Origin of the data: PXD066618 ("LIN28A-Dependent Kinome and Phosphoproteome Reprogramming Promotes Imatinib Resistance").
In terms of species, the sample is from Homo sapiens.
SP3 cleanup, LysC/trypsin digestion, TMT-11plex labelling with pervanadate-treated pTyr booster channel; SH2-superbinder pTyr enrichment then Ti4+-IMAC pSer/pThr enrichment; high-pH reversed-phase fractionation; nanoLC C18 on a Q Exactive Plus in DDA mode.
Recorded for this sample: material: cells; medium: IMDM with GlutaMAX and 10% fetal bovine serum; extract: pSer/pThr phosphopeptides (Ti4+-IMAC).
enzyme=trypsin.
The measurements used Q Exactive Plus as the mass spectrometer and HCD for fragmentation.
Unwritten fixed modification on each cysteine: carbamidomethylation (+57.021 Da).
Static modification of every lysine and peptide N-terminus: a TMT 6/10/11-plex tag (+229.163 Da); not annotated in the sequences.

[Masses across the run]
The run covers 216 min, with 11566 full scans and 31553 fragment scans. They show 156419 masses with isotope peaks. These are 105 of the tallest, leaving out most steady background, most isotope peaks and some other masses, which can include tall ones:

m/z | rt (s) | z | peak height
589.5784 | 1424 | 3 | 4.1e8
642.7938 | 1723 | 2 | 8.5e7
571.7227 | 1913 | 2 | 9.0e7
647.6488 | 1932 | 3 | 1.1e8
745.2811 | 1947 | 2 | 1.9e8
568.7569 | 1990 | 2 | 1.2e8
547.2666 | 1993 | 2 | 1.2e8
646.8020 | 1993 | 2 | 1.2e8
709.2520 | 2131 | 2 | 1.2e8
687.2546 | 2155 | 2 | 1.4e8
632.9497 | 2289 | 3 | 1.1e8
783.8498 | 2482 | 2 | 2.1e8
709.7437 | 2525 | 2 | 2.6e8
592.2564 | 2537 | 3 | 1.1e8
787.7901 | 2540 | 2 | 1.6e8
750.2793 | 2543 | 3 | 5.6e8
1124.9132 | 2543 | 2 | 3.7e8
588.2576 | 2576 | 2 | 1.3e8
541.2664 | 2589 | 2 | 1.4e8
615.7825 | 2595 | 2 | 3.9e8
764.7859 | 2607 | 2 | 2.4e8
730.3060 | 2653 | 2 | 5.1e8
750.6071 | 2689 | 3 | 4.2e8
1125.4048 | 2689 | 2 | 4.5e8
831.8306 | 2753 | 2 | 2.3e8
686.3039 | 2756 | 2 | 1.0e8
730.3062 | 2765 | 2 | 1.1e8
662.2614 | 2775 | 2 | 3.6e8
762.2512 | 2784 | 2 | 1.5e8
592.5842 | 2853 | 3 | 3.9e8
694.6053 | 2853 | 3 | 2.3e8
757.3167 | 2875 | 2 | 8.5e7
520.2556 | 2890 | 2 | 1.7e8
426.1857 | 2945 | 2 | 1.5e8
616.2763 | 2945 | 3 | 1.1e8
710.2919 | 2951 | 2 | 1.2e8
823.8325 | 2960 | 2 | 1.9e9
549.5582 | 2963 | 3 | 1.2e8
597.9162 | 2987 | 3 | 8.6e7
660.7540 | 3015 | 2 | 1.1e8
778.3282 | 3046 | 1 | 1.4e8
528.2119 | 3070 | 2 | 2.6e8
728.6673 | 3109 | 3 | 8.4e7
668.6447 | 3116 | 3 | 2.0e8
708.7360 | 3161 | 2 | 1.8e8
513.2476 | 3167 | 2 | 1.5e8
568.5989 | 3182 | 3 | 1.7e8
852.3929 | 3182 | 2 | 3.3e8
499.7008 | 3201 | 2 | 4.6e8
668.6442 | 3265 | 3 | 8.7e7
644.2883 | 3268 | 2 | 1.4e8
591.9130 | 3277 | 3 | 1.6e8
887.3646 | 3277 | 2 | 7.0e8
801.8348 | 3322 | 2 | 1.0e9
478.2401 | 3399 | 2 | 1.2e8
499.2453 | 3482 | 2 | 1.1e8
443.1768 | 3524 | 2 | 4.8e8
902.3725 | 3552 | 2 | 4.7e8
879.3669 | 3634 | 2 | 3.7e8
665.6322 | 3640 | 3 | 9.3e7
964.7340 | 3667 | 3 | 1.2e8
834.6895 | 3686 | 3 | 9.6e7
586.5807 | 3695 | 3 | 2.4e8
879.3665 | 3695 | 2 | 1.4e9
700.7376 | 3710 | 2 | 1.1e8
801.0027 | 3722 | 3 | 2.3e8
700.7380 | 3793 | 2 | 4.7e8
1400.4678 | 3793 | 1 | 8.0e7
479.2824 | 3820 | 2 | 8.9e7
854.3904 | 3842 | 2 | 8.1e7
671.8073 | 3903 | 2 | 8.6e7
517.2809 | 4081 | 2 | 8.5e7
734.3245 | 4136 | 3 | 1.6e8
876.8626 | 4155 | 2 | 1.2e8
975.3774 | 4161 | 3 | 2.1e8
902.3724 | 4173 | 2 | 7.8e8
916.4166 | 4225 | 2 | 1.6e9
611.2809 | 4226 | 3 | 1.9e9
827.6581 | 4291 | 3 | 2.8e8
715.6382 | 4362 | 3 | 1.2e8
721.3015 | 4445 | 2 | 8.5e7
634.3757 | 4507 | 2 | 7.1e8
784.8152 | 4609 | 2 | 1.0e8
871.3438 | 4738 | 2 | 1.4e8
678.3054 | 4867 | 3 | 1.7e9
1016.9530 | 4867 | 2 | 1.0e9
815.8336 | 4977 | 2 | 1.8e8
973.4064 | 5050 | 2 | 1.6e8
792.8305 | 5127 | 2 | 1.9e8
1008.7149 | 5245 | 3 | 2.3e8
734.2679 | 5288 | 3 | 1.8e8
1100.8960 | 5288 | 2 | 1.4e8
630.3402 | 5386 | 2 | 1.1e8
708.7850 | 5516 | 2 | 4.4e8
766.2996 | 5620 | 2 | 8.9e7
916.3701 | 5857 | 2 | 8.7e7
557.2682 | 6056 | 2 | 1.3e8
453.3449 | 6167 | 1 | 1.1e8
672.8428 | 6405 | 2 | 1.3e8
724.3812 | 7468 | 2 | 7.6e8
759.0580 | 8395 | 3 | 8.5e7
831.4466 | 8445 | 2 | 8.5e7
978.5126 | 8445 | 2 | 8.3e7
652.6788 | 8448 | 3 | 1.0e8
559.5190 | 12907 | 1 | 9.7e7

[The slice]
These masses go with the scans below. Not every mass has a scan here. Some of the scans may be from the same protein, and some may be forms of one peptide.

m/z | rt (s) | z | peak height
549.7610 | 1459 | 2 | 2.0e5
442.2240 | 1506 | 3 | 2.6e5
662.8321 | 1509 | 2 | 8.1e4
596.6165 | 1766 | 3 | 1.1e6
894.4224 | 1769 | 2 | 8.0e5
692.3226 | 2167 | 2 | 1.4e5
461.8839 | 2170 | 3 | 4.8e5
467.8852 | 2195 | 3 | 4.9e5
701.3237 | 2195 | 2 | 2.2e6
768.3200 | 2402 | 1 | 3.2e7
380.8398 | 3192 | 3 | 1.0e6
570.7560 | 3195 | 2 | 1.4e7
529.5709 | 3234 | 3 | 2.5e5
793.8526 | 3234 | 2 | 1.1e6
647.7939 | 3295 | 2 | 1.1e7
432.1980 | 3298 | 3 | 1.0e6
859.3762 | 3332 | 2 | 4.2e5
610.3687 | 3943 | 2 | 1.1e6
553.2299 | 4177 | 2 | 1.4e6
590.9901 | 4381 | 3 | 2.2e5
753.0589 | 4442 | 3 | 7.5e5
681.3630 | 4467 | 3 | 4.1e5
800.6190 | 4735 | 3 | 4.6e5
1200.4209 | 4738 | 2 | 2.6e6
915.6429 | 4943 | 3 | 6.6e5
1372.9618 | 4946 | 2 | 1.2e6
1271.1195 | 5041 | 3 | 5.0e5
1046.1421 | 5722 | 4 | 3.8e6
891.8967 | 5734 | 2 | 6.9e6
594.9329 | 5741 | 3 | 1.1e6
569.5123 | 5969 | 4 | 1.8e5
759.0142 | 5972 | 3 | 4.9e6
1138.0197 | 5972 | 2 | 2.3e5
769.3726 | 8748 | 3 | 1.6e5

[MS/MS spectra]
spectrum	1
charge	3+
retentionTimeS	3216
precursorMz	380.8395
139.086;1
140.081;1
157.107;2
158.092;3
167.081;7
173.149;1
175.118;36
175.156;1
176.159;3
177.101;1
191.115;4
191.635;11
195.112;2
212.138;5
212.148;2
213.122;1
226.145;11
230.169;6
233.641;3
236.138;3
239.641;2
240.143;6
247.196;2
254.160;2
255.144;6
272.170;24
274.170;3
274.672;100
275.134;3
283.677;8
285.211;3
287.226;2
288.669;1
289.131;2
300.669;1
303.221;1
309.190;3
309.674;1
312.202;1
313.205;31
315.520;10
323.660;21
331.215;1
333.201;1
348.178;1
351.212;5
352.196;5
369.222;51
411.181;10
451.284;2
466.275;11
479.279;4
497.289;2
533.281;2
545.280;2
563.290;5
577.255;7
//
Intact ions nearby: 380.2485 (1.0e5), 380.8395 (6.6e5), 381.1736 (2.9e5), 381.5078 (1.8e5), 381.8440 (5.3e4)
Candidates, best first:
1. T(+79.97)PS(+79.97)PPPR 99%
Assignments:
- y1, 175.118
- y2, 272.170
- y3, 369.222
- y4, 466.275
- y4(2+), 233.641
- b1, 411.181
- y1-H2O, 157.107
- y1-NH3, 158.092
- y2-H2O, 254.160
- y2-NH3, 255.144
- y3-H2O, 351.212
- y3-NH3, 352.196
- b3-H3PO4, 577.255
- prec-H3PO4(3+), 348.178
- whole tag, 230.169

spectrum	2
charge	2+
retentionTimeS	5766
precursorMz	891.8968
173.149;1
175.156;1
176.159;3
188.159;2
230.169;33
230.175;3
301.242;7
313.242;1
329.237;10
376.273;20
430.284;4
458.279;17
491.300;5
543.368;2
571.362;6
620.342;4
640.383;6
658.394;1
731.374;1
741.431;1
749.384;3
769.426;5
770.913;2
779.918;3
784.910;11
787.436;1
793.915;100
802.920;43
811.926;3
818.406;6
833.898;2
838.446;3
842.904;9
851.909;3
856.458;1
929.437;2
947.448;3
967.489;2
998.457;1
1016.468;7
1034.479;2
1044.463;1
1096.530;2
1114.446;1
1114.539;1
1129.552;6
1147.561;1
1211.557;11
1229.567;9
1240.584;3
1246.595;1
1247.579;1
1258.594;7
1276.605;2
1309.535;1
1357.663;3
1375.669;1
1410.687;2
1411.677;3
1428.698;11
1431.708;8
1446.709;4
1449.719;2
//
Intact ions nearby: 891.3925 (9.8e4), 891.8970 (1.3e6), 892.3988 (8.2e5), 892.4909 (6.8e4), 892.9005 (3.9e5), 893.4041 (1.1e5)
Candidates, best first:
1. VELS(+79.97)ES(+79.97)EEDK 99%
Assignments:
- y1, 376.273
- y2, 491.300
- y3, 620.342
- y4, 749.384
- b1, 329.237
- b2, 458.279
- b3, 571.362
- y4-H2O, 731.374
- y5-H3PO4, 818.406
- y6-H3PO4, 947.448
- y7-H3PO4, 1114.446
- b4-H3PO4, 640.383
- b5-H3PO4, 769.426
- b9-H3PO4, 1309.535
- a1, 301.242
- a2, 430.284
- a3, 543.368
- prec-H3PO4(2+), 842.904
- whole tag, 230.169

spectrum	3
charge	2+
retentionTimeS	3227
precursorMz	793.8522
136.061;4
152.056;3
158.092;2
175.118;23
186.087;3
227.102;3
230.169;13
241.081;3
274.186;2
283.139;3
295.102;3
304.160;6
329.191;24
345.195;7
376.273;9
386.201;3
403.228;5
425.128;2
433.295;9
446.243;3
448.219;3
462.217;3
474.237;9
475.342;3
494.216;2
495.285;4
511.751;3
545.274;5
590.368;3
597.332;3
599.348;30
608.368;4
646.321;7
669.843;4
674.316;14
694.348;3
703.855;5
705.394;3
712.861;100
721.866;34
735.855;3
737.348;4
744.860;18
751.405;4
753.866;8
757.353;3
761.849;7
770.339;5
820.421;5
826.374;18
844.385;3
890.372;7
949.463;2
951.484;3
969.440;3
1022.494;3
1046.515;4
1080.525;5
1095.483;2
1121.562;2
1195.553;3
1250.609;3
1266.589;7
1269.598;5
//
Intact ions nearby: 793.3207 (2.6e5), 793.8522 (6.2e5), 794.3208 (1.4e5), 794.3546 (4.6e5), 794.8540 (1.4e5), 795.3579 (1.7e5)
Candidates, best first:
1. DEAEM(+15.99)S(+79.97)PVVER 99%
Assignments:
- y1, 175.118
- y2, 304.160
- y3, 403.228
- y5, 599.348
- b1, 345.195
- b2, 474.237
- b3, 545.274
- b4, 674.316
- y1-NH3, 158.092
- y3-NH3, 386.201
- b5-CH4SO, 757.353
- b6-H3PO4, 890.372
- a2, 446.243
- a4, 646.321
- prec-H3PO4(2+), 744.860
- prec-CH4SO(2+), 761.849
- whole tag, 230.169

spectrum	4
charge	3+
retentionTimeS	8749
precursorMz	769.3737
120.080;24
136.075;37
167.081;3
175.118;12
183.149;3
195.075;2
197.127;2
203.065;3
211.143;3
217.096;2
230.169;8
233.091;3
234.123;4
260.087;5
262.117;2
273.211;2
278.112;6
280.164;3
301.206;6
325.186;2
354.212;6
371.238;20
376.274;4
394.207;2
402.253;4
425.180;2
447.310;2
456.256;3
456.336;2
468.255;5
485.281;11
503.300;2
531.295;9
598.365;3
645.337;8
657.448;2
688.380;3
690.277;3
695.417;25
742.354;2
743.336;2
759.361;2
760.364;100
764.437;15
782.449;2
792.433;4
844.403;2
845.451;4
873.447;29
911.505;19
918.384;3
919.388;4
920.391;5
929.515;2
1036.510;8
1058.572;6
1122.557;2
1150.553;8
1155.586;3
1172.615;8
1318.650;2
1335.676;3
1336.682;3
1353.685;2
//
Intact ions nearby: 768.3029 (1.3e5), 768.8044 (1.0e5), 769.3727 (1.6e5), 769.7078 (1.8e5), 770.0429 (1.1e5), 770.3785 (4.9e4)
Candidates, best first:
1. ATENDIYNFFS(+79.97)PLNPVR 99%
Assignments:
- y1, 175.118
- y3, 371.238
- y4, 485.281
- y5, 598.365
- y6, 695.417
- b1, 301.206
- b2, 402.253
- b3, 531.295
- b4, 645.337
- b5, 760.364
- b6, 873.447
- b7, 1036.510
- b8, 1150.553
- y3-NH3, 354.212
- y4-NH3, 468.255
- y7-H3PO4, 764.437
- y7-H2O, 844.403
- y8-H3PO4, 911.505
- y8-H3PO4(2+), 456.256
- y9-H3PO4, 1058.572
- y10-H3PO4, 1172.615
- y11-H3PO4, 1335.676
- b5-H2O, 742.354
- b5-NH3, 743.336
- a1, 273.211
- a3, 503.300
- a6, 845.451
- a8, 1122.557
- internal-PL-CO, 183.149
- internal-PV, 197.127
- internal-PL, 211.143
- internal-NF-CO, 234.123
- internal-NF, 262.117
- internal-YN, 278.112
- internal-PLN, 325.186
- internal-YNF, 425.180
- imm F, 120.080
- imm Y, 136.075
- whole tag, 230.169
- y11-H3PO4+i, 1336.682

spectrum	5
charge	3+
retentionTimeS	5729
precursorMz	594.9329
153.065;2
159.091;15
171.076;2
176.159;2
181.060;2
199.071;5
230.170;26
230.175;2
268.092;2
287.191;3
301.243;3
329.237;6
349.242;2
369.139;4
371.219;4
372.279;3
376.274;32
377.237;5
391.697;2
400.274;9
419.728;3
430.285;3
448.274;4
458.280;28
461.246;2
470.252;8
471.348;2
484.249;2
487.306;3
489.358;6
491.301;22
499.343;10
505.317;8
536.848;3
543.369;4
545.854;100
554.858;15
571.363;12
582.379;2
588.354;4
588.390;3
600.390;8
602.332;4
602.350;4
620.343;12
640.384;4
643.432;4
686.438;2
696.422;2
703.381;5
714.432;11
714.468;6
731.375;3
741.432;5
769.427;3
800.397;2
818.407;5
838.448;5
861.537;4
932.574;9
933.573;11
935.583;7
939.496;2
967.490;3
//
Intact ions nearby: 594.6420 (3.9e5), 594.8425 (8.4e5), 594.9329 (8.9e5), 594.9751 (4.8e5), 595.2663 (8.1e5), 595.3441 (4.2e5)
The same neutral mass as scan 2, at another charge. Recurring here: scan 2's b1, b2, b3, y1, y2 and y3.
Candidates, best first:
1. VELS(+79.97)ES(+79.97)EEDK 99%
Assignments:
- y1, 376.274
- y2, 491.301
- y3, 620.343
- b1, 329.237
- b2, 458.280
- b3, 571.363
- y3-H2O, 602.332
- y4-H2O, 731.375
- y5-H3PO4, 818.407
- b4-H3PO4, 640.384
- b5-H3PO4, 769.427
- a1, 301.243
- a2, 430.285
- a3, 543.369
- whole tag, 230.170

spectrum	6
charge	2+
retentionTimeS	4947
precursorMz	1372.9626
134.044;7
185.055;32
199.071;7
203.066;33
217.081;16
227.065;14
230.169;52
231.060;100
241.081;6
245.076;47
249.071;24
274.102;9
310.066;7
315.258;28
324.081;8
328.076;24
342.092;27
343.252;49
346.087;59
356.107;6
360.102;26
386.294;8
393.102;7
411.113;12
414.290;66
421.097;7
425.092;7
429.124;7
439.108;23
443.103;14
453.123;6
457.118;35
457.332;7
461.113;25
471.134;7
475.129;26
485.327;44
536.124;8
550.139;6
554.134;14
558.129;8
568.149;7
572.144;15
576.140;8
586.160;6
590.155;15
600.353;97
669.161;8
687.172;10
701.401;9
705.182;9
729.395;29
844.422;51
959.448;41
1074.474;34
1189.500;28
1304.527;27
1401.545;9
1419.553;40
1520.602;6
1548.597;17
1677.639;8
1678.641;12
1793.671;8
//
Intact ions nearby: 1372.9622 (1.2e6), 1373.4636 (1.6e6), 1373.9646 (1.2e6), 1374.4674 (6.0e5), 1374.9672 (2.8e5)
Candidates, best first:
1. LAADEDDDDDDEEDDDEDDDDD 99%
Assignments:
- y1, 134.044
- y2, 249.071
- b1, 343.252
- b2, 414.290
- b3, 485.327
- b4, 600.353
- b5, 729.395
- b6, 844.422
- b7, 959.448
- b8, 1074.474
- b9, 1189.500
- b10, 1304.527
- b11, 1419.553
- b12, 1548.597
- b13, 1677.639
- y2-H2O, 231.060
- y3-H2O, 346.087
- y4-H2O, 461.113
- y5-H2O, 576.140
- y6-H2O, 705.182
- b11-H2O, 1401.545
- a1, 315.258
- a2, 386.294
- a3, 457.332
- a5, 701.401
- a12, 1520.602
- internal-DE-CO, 217.081
- internal-DE-H2O, 227.065
- internal-DE, 245.076
- internal-DED-H2O, 342.092
- internal-DED, 360.102
- internal-DEDD, 475.129
- whole tag, 230.169
- b13+i, 1678.641

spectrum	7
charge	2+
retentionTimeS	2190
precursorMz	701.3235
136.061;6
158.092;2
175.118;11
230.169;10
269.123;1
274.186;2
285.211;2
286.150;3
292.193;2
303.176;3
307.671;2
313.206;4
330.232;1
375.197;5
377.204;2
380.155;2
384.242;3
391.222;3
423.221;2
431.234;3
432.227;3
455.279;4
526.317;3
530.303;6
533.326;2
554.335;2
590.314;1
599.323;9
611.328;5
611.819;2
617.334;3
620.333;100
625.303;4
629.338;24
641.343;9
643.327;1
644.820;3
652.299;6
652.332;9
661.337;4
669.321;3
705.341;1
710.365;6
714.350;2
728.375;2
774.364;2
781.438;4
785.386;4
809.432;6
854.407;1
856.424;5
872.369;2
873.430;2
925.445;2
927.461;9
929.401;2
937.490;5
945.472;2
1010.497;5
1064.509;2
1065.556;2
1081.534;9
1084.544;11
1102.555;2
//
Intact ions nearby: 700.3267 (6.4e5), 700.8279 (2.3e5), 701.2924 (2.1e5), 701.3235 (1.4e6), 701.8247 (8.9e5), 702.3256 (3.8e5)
Candidates, best first:
1. M(+15.99)AAADS(+79.97)VQQR 99%
Assignments:
- y1, 175.118
- y2, 303.176
- y3, 431.234
- y4, 530.303
- b1, 377.204
- b4, 590.314
- b5, 705.341
- y1-NH3, 158.092
- y2-NH3, 286.150
- y5-H3PO4, 599.323
- y6-H3PO4, 714.350
- y7-H3PO4, 785.386
- y8-H3PO4, 856.424
- y9-H3PO4, 927.461
- b2-CH4SO, 384.242
- b3-CH4SO, 455.279
- b4-CH4SO, 526.317
- b5-CH4SO, 641.343
- b6-H3PO4, 774.364
- b7-H3PO4, 873.430
- prec-H3PO4(2+), 652.332
- prec-CH4SO(2+), 669.321
- whole tag, 230.169

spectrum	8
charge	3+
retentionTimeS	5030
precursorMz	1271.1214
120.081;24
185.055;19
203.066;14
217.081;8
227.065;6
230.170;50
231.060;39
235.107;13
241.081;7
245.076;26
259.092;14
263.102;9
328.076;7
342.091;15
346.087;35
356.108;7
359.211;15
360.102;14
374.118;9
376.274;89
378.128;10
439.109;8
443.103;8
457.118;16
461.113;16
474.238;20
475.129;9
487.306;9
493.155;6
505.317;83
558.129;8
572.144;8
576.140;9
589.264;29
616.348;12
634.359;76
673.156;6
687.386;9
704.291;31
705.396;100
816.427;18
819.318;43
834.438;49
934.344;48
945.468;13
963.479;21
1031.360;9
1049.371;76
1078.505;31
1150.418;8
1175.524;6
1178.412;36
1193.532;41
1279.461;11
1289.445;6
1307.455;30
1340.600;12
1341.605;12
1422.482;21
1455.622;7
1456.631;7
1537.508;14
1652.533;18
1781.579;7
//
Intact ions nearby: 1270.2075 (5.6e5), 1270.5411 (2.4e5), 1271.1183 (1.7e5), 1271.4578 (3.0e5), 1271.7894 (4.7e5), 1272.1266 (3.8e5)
Candidates, best first:
1. EDDDDDDEEDDDEDDDDDDFDDEEAEEK 99%
Assignments:
- y1, 376.274
- y2, 505.317
- y3, 634.359
- y4, 705.396
- y5, 834.438
- y6, 963.479
- y7, 1078.505
- y8, 1193.532
- y9, 1340.600
- y10, 1455.622
- b1, 359.211
- b2, 474.238
- b3, 589.264
- b4, 704.291
- b5, 819.318
- b6, 934.344
- b7, 1049.371
- b8, 1178.412
- b9, 1307.455
- b10, 1422.482
- b11, 1537.508
- b12, 1652.533
- b13, 1781.579
- y2-H2O, 487.306
- y3-H2O, 616.348
- y4-H2O, 687.386
- y5-H2O, 816.427
- y6-H2O, 945.468
- y8-H2O, 1175.524
- b7-H2O, 1031.360
- b9-H2O, 1289.445
- a8, 1150.418
- a9, 1279.461
- internal-DD-CO, 203.066
- internal-DE-CO, 217.081
- internal-DE-H2O, 227.065
- internal-DD, 231.060
- internal-DF-CO, 235.107
- internal-EE-H2O, 241.081
- internal-DE, 245.076
- internal-EE, 259.092
- internal-DF, 263.102
- internal-DDE-H2O, 342.091
- internal-DDD, 346.087
- internal-DEE-H2O, 356.108
- internal-DDE, 360.102
- internal-DEE, 374.118
- internal-DDF, 378.128
- internal-DDDD, 461.113
- internal-DDDE, 475.129
- internal-DDDF, 493.155
- imm F, 120.081
- whole tag, 230.170
- y9+i, 1341.605
- y10+i, 1456.631

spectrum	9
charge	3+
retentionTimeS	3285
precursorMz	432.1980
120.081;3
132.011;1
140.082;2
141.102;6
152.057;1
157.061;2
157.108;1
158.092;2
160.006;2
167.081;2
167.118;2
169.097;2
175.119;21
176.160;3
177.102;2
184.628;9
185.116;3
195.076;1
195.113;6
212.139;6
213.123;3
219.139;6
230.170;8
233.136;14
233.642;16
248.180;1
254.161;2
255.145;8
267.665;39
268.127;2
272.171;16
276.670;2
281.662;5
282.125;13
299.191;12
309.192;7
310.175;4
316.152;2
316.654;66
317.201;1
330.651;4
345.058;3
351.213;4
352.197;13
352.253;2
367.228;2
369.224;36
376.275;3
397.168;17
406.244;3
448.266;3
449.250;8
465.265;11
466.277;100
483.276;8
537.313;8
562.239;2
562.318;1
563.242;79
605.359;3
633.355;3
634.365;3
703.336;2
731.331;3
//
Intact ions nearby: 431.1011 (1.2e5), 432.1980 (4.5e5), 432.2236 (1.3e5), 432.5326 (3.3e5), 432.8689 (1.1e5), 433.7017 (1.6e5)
Candidates, best first:
1. S(+79.97)PS(+79.97)PAPPPR 99%
Assignments:
- y1, 175.119
- y2, 272.171
- y3, 369.224
- y3(2+), 185.116
- y4, 466.277
- y4(2+), 233.642
- y5, 537.313
- y6, 634.365
- b1, 397.168
- y1-H2O, 157.108
- y1-NH3, 158.092
- y2-H2O, 254.161
- y2-NH3, 255.145
- y3-H2O, 351.213
- y3-NH3, 352.197
- y4-H2O, 448.266
- y4-NH3, 449.250
- b3-H3PO4, 563.242
- b5-H3PO4, 731.331
- internal-PA-CO, 141.102
- internal-PP-CO, 167.118
- internal-PA, 169.097
- internal-PP, 195.113
- whole tag, 230.170

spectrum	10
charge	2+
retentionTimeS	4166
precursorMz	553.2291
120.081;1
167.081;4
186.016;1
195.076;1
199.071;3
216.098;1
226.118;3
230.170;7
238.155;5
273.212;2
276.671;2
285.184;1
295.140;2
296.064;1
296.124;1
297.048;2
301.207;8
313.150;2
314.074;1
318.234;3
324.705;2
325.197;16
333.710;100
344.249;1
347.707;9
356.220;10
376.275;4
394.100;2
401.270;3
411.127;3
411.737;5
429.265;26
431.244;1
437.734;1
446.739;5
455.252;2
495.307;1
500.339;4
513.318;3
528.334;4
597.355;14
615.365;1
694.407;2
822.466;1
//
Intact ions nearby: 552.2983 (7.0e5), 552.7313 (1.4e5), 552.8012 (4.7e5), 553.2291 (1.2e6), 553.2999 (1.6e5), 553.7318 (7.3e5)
Candidates, best first:
1. AQVS(+79.97)PQS(+79.97) 99%
Assignments:
- y1, 186.016
- y2, 314.074
- y3, 411.127
- b1, 301.207
- b2, 429.265
- b3, 528.334
- y2-H3PO4, 216.098
- y2-H2O, 296.064
- y2-NH3, 297.048
- y3-H3PO4, 313.150
- y3-NH3, 394.100
- b4-H3PO4, 597.355
- b5-H3PO4, 694.407
- b6-H3PO4, 822.466
- a1, 273.212
- a2, 401.270
- a3, 500.339
- whole tag, 230.170

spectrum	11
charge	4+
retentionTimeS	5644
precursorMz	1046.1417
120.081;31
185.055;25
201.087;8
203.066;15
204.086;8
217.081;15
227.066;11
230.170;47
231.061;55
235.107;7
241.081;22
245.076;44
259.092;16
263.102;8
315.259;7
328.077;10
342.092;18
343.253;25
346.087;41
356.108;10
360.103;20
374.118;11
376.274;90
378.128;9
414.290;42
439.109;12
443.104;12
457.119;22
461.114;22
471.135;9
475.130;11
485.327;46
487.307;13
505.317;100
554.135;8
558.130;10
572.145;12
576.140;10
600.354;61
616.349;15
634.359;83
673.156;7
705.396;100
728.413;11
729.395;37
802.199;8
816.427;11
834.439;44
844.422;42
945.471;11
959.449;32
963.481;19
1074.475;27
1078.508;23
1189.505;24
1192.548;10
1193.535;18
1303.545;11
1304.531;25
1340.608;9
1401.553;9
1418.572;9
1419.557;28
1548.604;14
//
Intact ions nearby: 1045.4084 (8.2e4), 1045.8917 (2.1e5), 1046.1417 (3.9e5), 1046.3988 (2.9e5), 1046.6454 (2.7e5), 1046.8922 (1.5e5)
Compared with scan 8, this peptide measures about 370.20 Da heavier. Shared peaks include that scan's y2, y3, y4, y5, y6, y7, y8 and y9. Shifted by that mass: that scan's b1 to 729.395 (b5 here), b2 to 844.422 (b6 here), b3 to 959.449 (b7 here), b4 to 1074.475 (b8 here), b5 to 1189.505 (b9 here).
Candidates, best first:
1. LAADEDDDDDDEEDDDEDDDDDDFDDEEAEEK 99%
Assignments:
- y1, 376.274
- y2, 505.317
- y3, 634.359
- y4, 705.396
- y5, 834.439
- y6, 963.481
- y7, 1078.508
- y8, 1193.535
- y9, 1340.608
- b1, 343.253
- b2, 414.290
- b3, 485.327
- b4, 600.354
- b5, 729.395
- b6, 844.422
- b7, 959.449
- b8, 1074.475
- b9, 1189.505
- b10, 1304.531
- b11, 1419.557
- b12, 1548.604
- y2-H2O, 487.307
- y3-H2O, 616.349
- y5-H2O, 816.427
- y6-H2O, 945.471
- b11-H2O, 1401.553
- a1, 315.259
- internal-EA, 201.087
- internal-DD-CO, 203.066
- internal-DE-CO, 217.081
- internal-DE-H2O, 227.066
- internal-DD, 231.061
- internal-DF-CO, 235.107
- internal-EE-H2O, 241.081
- internal-DE, 245.076
- internal-EE, 259.092
- internal-DF, 263.102
- internal-DED-H2O, 342.092
- internal-DDD, 346.087
- internal-DEE-H2O, 356.108
- internal-DED, 360.103
- internal-DEE, 374.118
- internal-DDF, 378.128
- internal-DDDD, 461.114
- internal-DEDD, 475.130
- imm F, 120.081
- whole tag, 230.170

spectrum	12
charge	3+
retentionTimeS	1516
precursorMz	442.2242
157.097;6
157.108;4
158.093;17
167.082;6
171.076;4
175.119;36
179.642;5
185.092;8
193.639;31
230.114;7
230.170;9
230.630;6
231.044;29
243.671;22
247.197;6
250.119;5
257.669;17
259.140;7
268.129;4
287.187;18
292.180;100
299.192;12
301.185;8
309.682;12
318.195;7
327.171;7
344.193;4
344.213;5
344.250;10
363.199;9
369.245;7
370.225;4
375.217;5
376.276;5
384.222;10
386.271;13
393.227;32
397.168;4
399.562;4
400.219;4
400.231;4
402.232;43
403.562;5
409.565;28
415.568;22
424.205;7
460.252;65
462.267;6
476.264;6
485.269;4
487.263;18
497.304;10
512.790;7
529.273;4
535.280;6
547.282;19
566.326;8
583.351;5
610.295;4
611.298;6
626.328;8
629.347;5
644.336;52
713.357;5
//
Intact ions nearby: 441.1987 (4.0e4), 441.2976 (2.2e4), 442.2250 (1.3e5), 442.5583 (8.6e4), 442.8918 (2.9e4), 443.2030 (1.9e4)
Candidates, best first:
1. RQS(+79.97)PSPSTR 99%
Assignments:
- y1, 175.119
- y3, 363.199
- y4, 460.252
- y4(2+), 230.630
- y5, 547.282
- y6, 644.336
- b1, 386.271
- b1(2+), 193.639
- b2(2+), 257.669
- y1-H2O, 157.108
- y1-NH3, 158.093
- y2-NH3, 259.140
- y5-H2O, 529.273
- y6-H2O, 626.328
- y7-H3PO4, 713.357
- y7-H2O(2+), 397.168
- b2-NH3, 497.304
- b3-H3PO4, 583.351
- b3-H3PO4(2+), 292.180
- b5-H3PO4(2+), 384.222
- b5-H2O(2+), 424.205
- b7-H3PO4(2+), 476.264
- prec-H3PO4(3+), 409.565
- internal-PS-CO, 157.097
- internal-PS-H2O, 167.082
- internal-PS, 185.092
- whole tag, 230.170

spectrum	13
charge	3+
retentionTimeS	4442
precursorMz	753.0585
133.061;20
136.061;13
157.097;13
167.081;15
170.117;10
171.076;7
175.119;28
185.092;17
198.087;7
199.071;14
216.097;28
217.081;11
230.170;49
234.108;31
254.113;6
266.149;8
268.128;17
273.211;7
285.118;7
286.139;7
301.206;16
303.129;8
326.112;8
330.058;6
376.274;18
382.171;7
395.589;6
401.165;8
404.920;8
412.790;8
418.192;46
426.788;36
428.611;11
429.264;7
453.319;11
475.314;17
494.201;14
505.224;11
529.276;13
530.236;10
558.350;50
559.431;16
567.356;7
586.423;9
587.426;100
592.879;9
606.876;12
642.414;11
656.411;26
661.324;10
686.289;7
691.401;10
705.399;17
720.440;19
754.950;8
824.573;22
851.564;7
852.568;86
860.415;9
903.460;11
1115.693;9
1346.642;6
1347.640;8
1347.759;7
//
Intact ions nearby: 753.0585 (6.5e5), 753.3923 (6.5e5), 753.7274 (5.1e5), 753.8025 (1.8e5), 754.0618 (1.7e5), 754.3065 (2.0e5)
Candidates, best first:
1. KPPAPPS(+79.97)PVQSQSPSTN 99%
Assignments:
- y1, 133.061
- y2, 234.108
- y4, 418.192
- y5, 505.224
- b1, 587.426
- b4, 852.568
- b4(2+), 426.788
- b5(2+), 475.314
- b9(2+), 705.399
- y2-H2O, 216.097
- y2-NH3, 217.081
- y3-H2O, 303.129
- y4-NH3, 401.165
- b7-H3PO4, 1115.693
- b7-H3PO4(2+), 558.350
- b8-H3PO4(2+), 606.876
- b9-H3PO4(2+), 656.411
- b10-H3PO4(2+), 720.440
- a1, 559.431
- a4, 824.573
- internal-SP-CO, 157.097
- internal-SP-H2O, 167.081
- internal-SP, 185.092
- internal-PPA, 266.149
- internal-PST-H2O, 268.128
- internal-PST, 286.139
- internal-PPS(+79.97)PVQ, 686.289
- whole tag, 230.170

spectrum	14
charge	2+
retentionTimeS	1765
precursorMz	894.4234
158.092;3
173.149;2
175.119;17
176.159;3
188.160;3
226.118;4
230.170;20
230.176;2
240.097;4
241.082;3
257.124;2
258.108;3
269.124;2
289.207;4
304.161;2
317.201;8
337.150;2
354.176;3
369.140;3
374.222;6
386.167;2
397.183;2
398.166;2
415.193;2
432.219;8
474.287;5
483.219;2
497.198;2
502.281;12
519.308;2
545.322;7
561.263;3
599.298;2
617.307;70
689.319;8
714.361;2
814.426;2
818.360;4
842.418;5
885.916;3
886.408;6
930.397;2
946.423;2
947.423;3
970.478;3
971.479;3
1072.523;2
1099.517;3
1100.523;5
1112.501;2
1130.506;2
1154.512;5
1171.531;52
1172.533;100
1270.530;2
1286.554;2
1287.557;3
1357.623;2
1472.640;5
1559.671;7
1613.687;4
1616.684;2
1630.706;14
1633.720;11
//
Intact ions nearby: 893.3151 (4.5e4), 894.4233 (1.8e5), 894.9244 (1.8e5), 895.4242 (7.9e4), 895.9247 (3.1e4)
Candidates, best first:
1. SGQDPQQEQEQER 99%
Assignments:
- y1, 175.119
- y2, 304.161
- y3, 432.219
- y4, 561.263
- y5, 689.319
- y6, 818.360
- y7, 946.423
- y9, 1171.531
- y10, 1286.554
- b1, 317.201
- b2, 374.222
- b3, 502.281
- b4, 617.307
- b5, 714.361
- b6, 842.418
- b7, 970.478
- b8, 1099.517
- y1-NH3, 158.092
- y3-NH3, 415.193
- y9-NH3, 1154.512
- b4-H2O, 599.298
- a1, 289.207
- a3, 474.287
- a6, 814.426
- internal-PQ, 226.118
- internal-QE-H2O, 240.097
- internal-QQ, 257.124
- internal-QE, 258.108
- internal-PQQ, 354.176
- internal-QQE, 386.167
- internal-GQDP, 398.166
- internal-PQQE, 483.219
- whole tag, 230.170
- y7+i, 947.423
- b7+i, 971.479

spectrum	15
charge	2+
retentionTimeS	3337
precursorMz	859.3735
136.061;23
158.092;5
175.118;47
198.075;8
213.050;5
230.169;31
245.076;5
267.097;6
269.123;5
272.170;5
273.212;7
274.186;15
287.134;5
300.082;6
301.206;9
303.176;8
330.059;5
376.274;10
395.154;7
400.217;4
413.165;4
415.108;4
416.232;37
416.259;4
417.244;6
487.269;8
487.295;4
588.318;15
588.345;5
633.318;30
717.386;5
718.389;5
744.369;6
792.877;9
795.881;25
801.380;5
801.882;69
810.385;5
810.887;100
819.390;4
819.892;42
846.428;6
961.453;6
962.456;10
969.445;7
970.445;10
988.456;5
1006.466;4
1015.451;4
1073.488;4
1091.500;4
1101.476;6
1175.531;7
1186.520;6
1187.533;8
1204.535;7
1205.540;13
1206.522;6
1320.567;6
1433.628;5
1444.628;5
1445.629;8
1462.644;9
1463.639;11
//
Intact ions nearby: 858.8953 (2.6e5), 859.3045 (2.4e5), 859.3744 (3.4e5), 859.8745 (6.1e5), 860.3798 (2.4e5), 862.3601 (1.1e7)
Candidates, best first:
1. ADATS(+79.97)SQDSELER 45%
2. ADATSS(+79.97)QDSELER 40%
Same sequence; the site is what is uncertain.
Assignments, taking the likeliest candidate:
- y1, 175.118
- y3, 417.244
- y5, 633.318
- b1, 301.206
- b2, 416.232
- b3, 487.269
- b4, 588.318
- y1-NH3, 158.092
- y2-NH3, 287.134
- y3-NH3, 400.217
- y11-H3PO4, 1204.535
- b6-H3PO4, 744.369
- a1, 273.212
- prec-H3PO4(2+), 810.385
- whole tag, 230.169

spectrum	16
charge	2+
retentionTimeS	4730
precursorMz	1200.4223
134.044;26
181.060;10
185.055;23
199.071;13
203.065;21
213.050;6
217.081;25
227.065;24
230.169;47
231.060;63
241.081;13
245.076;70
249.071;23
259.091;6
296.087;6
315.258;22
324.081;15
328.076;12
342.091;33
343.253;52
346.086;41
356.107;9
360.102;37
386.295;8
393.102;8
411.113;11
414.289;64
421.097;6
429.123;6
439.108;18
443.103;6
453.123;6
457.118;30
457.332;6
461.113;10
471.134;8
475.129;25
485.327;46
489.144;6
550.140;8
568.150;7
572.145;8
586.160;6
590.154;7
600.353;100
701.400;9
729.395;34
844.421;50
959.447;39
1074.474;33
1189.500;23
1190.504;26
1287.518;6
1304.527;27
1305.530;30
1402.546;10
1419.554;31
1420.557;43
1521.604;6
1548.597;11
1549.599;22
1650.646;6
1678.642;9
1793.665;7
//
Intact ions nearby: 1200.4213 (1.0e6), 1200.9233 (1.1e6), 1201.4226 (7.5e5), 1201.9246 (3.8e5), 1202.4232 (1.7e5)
Against scan 6, the neutral mass is about 345.08 Da lighter. Shared peaks include scan 6's b7, b8, b9, b10, b11, b12, y1 and y2.
Candidates, best first:
1. LAADEDDDDDDEEDDDEDD 99%
Assignments:
- y1, 134.044
- y2, 249.071
- b1, 343.253
- b2, 414.289
- b3, 485.327
- b4, 600.353
- b5, 729.395
- b6, 844.421
- b7, 959.447
- b8, 1074.474
- b9, 1189.500
- b10, 1304.527
- b11, 1419.554
- b12, 1548.597
- y2-H2O, 231.060
- y3-H2O, 360.102
- y4-H2O, 475.129
- y5-H2O, 590.154
- a1, 315.258
- a2, 386.295
- a3, 457.332
- a5, 701.400
- internal-DE-CO, 217.081
- internal-DE-H2O, 227.065
- internal-EE-H2O, 241.081
- internal-DE, 245.076
- internal-EE, 259.091
- internal-DDD, 346.086
- internal-DDDD, 461.113
- internal-DDEE, 489.144
- whole tag, 230.169
- b9+i, 1190.504
- b10+i, 1305.530
- b11+i, 1420.557

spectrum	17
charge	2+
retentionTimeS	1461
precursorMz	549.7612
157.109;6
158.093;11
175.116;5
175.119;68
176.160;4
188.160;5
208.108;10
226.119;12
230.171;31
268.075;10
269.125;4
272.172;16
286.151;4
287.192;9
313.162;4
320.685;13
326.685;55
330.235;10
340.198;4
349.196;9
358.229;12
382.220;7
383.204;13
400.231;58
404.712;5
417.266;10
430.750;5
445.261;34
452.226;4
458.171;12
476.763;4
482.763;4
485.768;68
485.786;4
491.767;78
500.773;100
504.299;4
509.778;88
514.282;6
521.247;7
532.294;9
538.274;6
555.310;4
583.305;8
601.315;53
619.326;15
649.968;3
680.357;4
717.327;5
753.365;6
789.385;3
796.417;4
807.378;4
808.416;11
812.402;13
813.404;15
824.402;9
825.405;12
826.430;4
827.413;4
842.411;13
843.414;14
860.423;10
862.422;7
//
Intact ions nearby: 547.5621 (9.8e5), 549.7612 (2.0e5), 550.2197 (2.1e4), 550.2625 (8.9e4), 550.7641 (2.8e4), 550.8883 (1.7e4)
Candidates, best first:
1. GASSS(+79.97)PQR 98%
Assignments:
- y1, 175.119
- y3, 400.231
- b1, 287.192
- b2, 358.229
- b3, 445.261
- b4, 532.294
- y1-H2O, 157.109
- y1-NH3, 158.093
- y2-NH3, 286.151
- y3-H2O, 382.220
- y3-NH3, 383.204
- b4-H2O, 514.282
- b5-H3PO4, 601.315
- b7-H3PO4, 826.430
- a2, 330.235
- a3, 417.266
- a4, 504.299
- prec-H3PO4(2+), 500.773
- whole tag, 230.171

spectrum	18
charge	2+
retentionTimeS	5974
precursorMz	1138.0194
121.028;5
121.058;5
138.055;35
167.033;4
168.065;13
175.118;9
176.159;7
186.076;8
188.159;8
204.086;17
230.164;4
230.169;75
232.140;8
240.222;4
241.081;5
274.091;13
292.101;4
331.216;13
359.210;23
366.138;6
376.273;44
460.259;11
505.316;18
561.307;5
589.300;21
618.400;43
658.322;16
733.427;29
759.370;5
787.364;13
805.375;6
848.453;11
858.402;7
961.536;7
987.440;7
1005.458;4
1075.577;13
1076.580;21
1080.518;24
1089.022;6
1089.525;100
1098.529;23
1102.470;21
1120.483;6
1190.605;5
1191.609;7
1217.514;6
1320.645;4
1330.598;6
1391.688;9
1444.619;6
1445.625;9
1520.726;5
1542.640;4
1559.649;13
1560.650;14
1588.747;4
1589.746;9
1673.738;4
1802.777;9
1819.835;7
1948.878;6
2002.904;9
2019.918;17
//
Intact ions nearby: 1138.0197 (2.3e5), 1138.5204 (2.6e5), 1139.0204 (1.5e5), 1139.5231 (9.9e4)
Candidates, best first:
1. ETES(+79.97)EAEDNLDDLEK 99%
Assignments:
- y1, 376.273
- y2, 505.316
- y3, 618.400
- y4, 733.427
- y5, 848.453
- y6, 961.536
- y7, 1075.577
- y8, 1190.605
- b1, 359.210
- b2, 460.259
- b3, 589.300
- y12-H3PO4, 1588.747
- b4-H3PO4, 658.322
- b5-H3PO4, 787.364
- b6-H3PO4, 858.402
- b7-H3PO4, 987.440
- b8-H3PO4, 1102.470
- b11-H3PO4, 1444.619
- b12-H3PO4, 1559.649
- a1, 331.216
- a3, 561.307
- prec-H3PO4(2+), 1089.022
- whole tag, 230.169
- y8+i, 1191.609
- b11-H3PO4+i, 1445.625
- b12-H3PO4+i, 1560.650

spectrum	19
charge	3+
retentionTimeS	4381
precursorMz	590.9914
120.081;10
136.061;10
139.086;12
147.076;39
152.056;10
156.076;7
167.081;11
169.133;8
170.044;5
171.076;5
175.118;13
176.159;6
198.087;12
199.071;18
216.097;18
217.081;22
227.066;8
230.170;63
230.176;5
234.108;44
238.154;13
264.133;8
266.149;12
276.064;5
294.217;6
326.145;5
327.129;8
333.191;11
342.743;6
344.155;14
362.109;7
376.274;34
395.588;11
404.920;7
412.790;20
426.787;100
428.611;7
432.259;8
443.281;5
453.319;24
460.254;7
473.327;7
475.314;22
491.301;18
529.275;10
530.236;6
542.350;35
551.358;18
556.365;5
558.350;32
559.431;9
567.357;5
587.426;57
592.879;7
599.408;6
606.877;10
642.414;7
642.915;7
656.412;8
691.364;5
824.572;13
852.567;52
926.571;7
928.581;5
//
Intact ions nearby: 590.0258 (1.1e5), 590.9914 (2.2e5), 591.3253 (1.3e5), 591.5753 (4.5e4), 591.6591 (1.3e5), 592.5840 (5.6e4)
Compared with scan 13, the neutral mass is about 486.20 Da lighter. Recurring here: that scan's b1, b4, b4(2+) and b5(2+).
Candidates, best first:
1. KPPAPPS(+79.97)PVQSQ 99%
Assignments:
- y1, 147.076
- y2, 234.108
- b1, 587.426
- b1(2+), 294.217
- b2(2+), 342.743
- b4, 852.567
- b4(2+), 426.787
- b5(2+), 475.314
- y2-H2O, 216.097
- y2-NH3, 217.081
- y3-H2O, 344.155
- b7-H3PO4(2+), 558.350
- b8-H3PO4(2+), 606.877
- b9-H3PO4(2+), 656.412
- a1, 559.431
- a4, 824.572
- internal-PPA, 266.149
- internal-PPS(+79.97), 362.109
- internal-PPAPP, 460.254
- whole tag, 230.170

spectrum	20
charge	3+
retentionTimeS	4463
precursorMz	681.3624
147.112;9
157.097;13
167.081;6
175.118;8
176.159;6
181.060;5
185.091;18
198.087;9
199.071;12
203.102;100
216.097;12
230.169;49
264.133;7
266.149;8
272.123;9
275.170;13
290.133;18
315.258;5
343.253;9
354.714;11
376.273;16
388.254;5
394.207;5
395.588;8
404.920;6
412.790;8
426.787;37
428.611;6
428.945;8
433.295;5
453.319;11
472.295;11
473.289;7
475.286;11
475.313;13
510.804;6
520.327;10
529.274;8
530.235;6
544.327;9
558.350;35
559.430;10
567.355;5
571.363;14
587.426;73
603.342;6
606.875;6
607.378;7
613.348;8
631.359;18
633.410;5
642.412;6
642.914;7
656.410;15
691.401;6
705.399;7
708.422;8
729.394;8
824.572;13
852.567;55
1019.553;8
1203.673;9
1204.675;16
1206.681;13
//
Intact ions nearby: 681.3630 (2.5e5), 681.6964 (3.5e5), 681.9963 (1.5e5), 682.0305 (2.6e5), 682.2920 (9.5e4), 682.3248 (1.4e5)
Compared with scan 13, this peptide measures about 215.09 Da lighter. Shared peaks include scan 13's b1, b4, b4(2+), b5(2+) and b9(2+). Moved by the same mass: that scan's y4 to 203.102 (y2 here), y5 to 290.133 (y3 here).
Candidates, best first:
1. KPPAPPS(+79.97)PVQSQSPS 85%
Assignments:
- y2, 203.102
- y3, 290.133
- b1, 587.426
- b4, 852.567
- b4(2+), 426.787
- b5(2+), 475.313
- b9(2+), 705.399
- y2-H2O, 185.091
- y3-H2O, 272.123
- b7-H3PO4(2+), 558.350
- b8-H3PO4(2+), 606.875
- b9-H3PO4(2+), 656.410
- a1, 559.430
- a4, 824.572
- internal-QS-H2O, 198.087
- internal-QS, 216.097
- internal-PPA, 266.149
- whole tag, 230.169
- b8-H3PO4(2+)+i, 607.378

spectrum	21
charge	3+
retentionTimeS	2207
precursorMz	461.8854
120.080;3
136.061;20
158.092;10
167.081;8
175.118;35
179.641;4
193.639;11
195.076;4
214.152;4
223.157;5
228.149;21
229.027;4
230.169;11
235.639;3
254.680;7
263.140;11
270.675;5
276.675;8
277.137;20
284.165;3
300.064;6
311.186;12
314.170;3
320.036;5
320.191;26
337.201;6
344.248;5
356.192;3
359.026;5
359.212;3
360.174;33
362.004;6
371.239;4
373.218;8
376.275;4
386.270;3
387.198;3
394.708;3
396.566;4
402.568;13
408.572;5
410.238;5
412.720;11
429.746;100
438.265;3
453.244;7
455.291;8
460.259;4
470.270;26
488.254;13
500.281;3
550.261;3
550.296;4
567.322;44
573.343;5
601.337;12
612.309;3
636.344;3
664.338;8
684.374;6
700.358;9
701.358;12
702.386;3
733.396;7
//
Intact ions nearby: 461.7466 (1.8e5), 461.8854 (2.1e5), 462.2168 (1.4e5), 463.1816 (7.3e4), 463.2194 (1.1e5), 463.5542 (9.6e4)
Candidates, best first:
1. RS(+79.97)PS(+79.97)PPPTR 99%
Assignments:
- y1, 175.118
- y3, 373.218
- y4, 470.270
- y4(2+), 235.639
- y5, 567.322
- y5(2+), 284.165
- b1, 386.270
- b1(2+), 193.639
- b2(2+), 277.137
- y1-NH3, 158.092
- y3-NH3, 356.192
- y4-NH3, 453.244
- y5-NH3, 550.296
- y6-H3PO4, 636.344
- y7-H3PO4, 733.396
- b2-H3PO4, 455.291
- b2-H3PO4(2+), 228.149
- b3-H3PO4(2+), 276.675
- b4-H3PO4(2+), 360.174
- whole tag, 230.169

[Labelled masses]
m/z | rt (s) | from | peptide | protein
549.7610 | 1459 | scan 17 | GASSS(+79.97)PQR | SRRM1
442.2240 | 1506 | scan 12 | RQS(+79.97)PSPSTR | SRRM1
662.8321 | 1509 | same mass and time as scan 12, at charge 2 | RQS(+79.97)PSPSTR | SRRM1
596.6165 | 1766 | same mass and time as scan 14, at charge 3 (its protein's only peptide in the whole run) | SGQDPQQEQEQER | ASPSCR1 (rests on one peptide)
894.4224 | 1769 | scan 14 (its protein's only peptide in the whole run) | SGQDPQQEQEQER | ASPSCR1 (rests on one peptide)
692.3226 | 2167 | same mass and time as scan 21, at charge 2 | RS(+79.97)PS(+79.97)PPPTR | SRRM1
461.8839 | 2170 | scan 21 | RS(+79.97)PS(+79.97)PPPTR | SRRM1
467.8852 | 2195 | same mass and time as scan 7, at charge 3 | M(+15.99)AAADS(+79.97)VQQR | SRRM1
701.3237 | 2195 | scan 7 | M(+15.99)AAADS(+79.97)VQQR | SRRM1
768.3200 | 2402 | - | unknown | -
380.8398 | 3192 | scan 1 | T(+79.97)PS(+79.97)PPPR | SRRM1
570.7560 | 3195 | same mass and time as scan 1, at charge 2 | T(+79.97)PS(+79.97)PPPR | SRRM1
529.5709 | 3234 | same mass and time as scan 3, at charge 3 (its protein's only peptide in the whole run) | DEAEM(+15.99)S(+79.97)PVVER | PALM3 (rests on one peptide)
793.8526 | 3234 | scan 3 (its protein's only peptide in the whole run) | DEAEM(+15.99)S(+79.97)PVVER | PALM3 (rests on one peptide)
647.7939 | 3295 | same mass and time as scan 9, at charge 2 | S(+79.97)PS(+79.97)PAPPPR | SRRM1
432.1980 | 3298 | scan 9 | S(+79.97)PS(+79.97)PAPPPR | SRRM1
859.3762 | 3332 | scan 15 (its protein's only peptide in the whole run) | ADATS(+79.97)SQDSELER (site uncertain) | EYA3 (rests on one peptide)
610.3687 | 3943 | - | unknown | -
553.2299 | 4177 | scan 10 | AQVS(+79.97)PQS(+79.97) | SRRM1
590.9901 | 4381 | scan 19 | KPPAPPS(+79.97)PVQSQ | SRRM1
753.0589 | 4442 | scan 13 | KPPAPPS(+79.97)PVQSQSPSTN | SRRM1
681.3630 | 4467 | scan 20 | KPPAPPS(+79.97)PVQSQSPS | SRRM1
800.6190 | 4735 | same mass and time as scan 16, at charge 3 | LAADEDDDDDDEEDDDEDD | NPM1
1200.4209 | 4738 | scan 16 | LAADEDDDDDDEEDDDEDD | NPM1
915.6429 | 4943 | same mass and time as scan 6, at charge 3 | LAADEDDDDDDEEDDDEDDDDD | NPM1
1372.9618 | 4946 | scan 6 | LAADEDDDDDDEEDDDEDDDDD | NPM1
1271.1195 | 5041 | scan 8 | EDDDDDDEEDDDEDDDDDDFDDEEAEEK | NPM1
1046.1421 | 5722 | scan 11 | LAADEDDDDDDEEDDDEDDDDDDFDDEEAEEK | NPM1
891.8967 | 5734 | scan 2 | VELS(+79.97)ES(+79.97)EEDK | SRRM1
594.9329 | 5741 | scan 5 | VELS(+79.97)ES(+79.97)EEDK | SRRM1
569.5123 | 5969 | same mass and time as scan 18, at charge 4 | ETES(+79.97)EAEDNLDDLEK | SRRM1
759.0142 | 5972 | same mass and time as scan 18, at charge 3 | ETES(+79.97)EAEDNLDDLEK | SRRM1
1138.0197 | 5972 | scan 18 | ETES(+79.97)EAEDNLDDLEK | SRRM1
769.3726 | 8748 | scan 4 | ATENDIYNFFS(+79.97)PLNPVR | HNRNPH1 (or a close relative)

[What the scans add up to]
- Scans 1, 2, 5, 7, 9, 10, 12, 13, 17, 18, 19, 20 and 21: 12 peptides of Serine/arginine repetitive matrix protein 1 (SRRM1, Q8IYB3). These scans cover residues 460-469, 473-482, 548-556, 560-568, 581-587, 703-719, 763-779, 871-885 and 898-904 of its 904 residues.
- Scans 6, 8, 11 and 16: 4 peptides of Nucleophosmin (NPM1, P06748). These scans cover residues 158-189 of its 294 residues.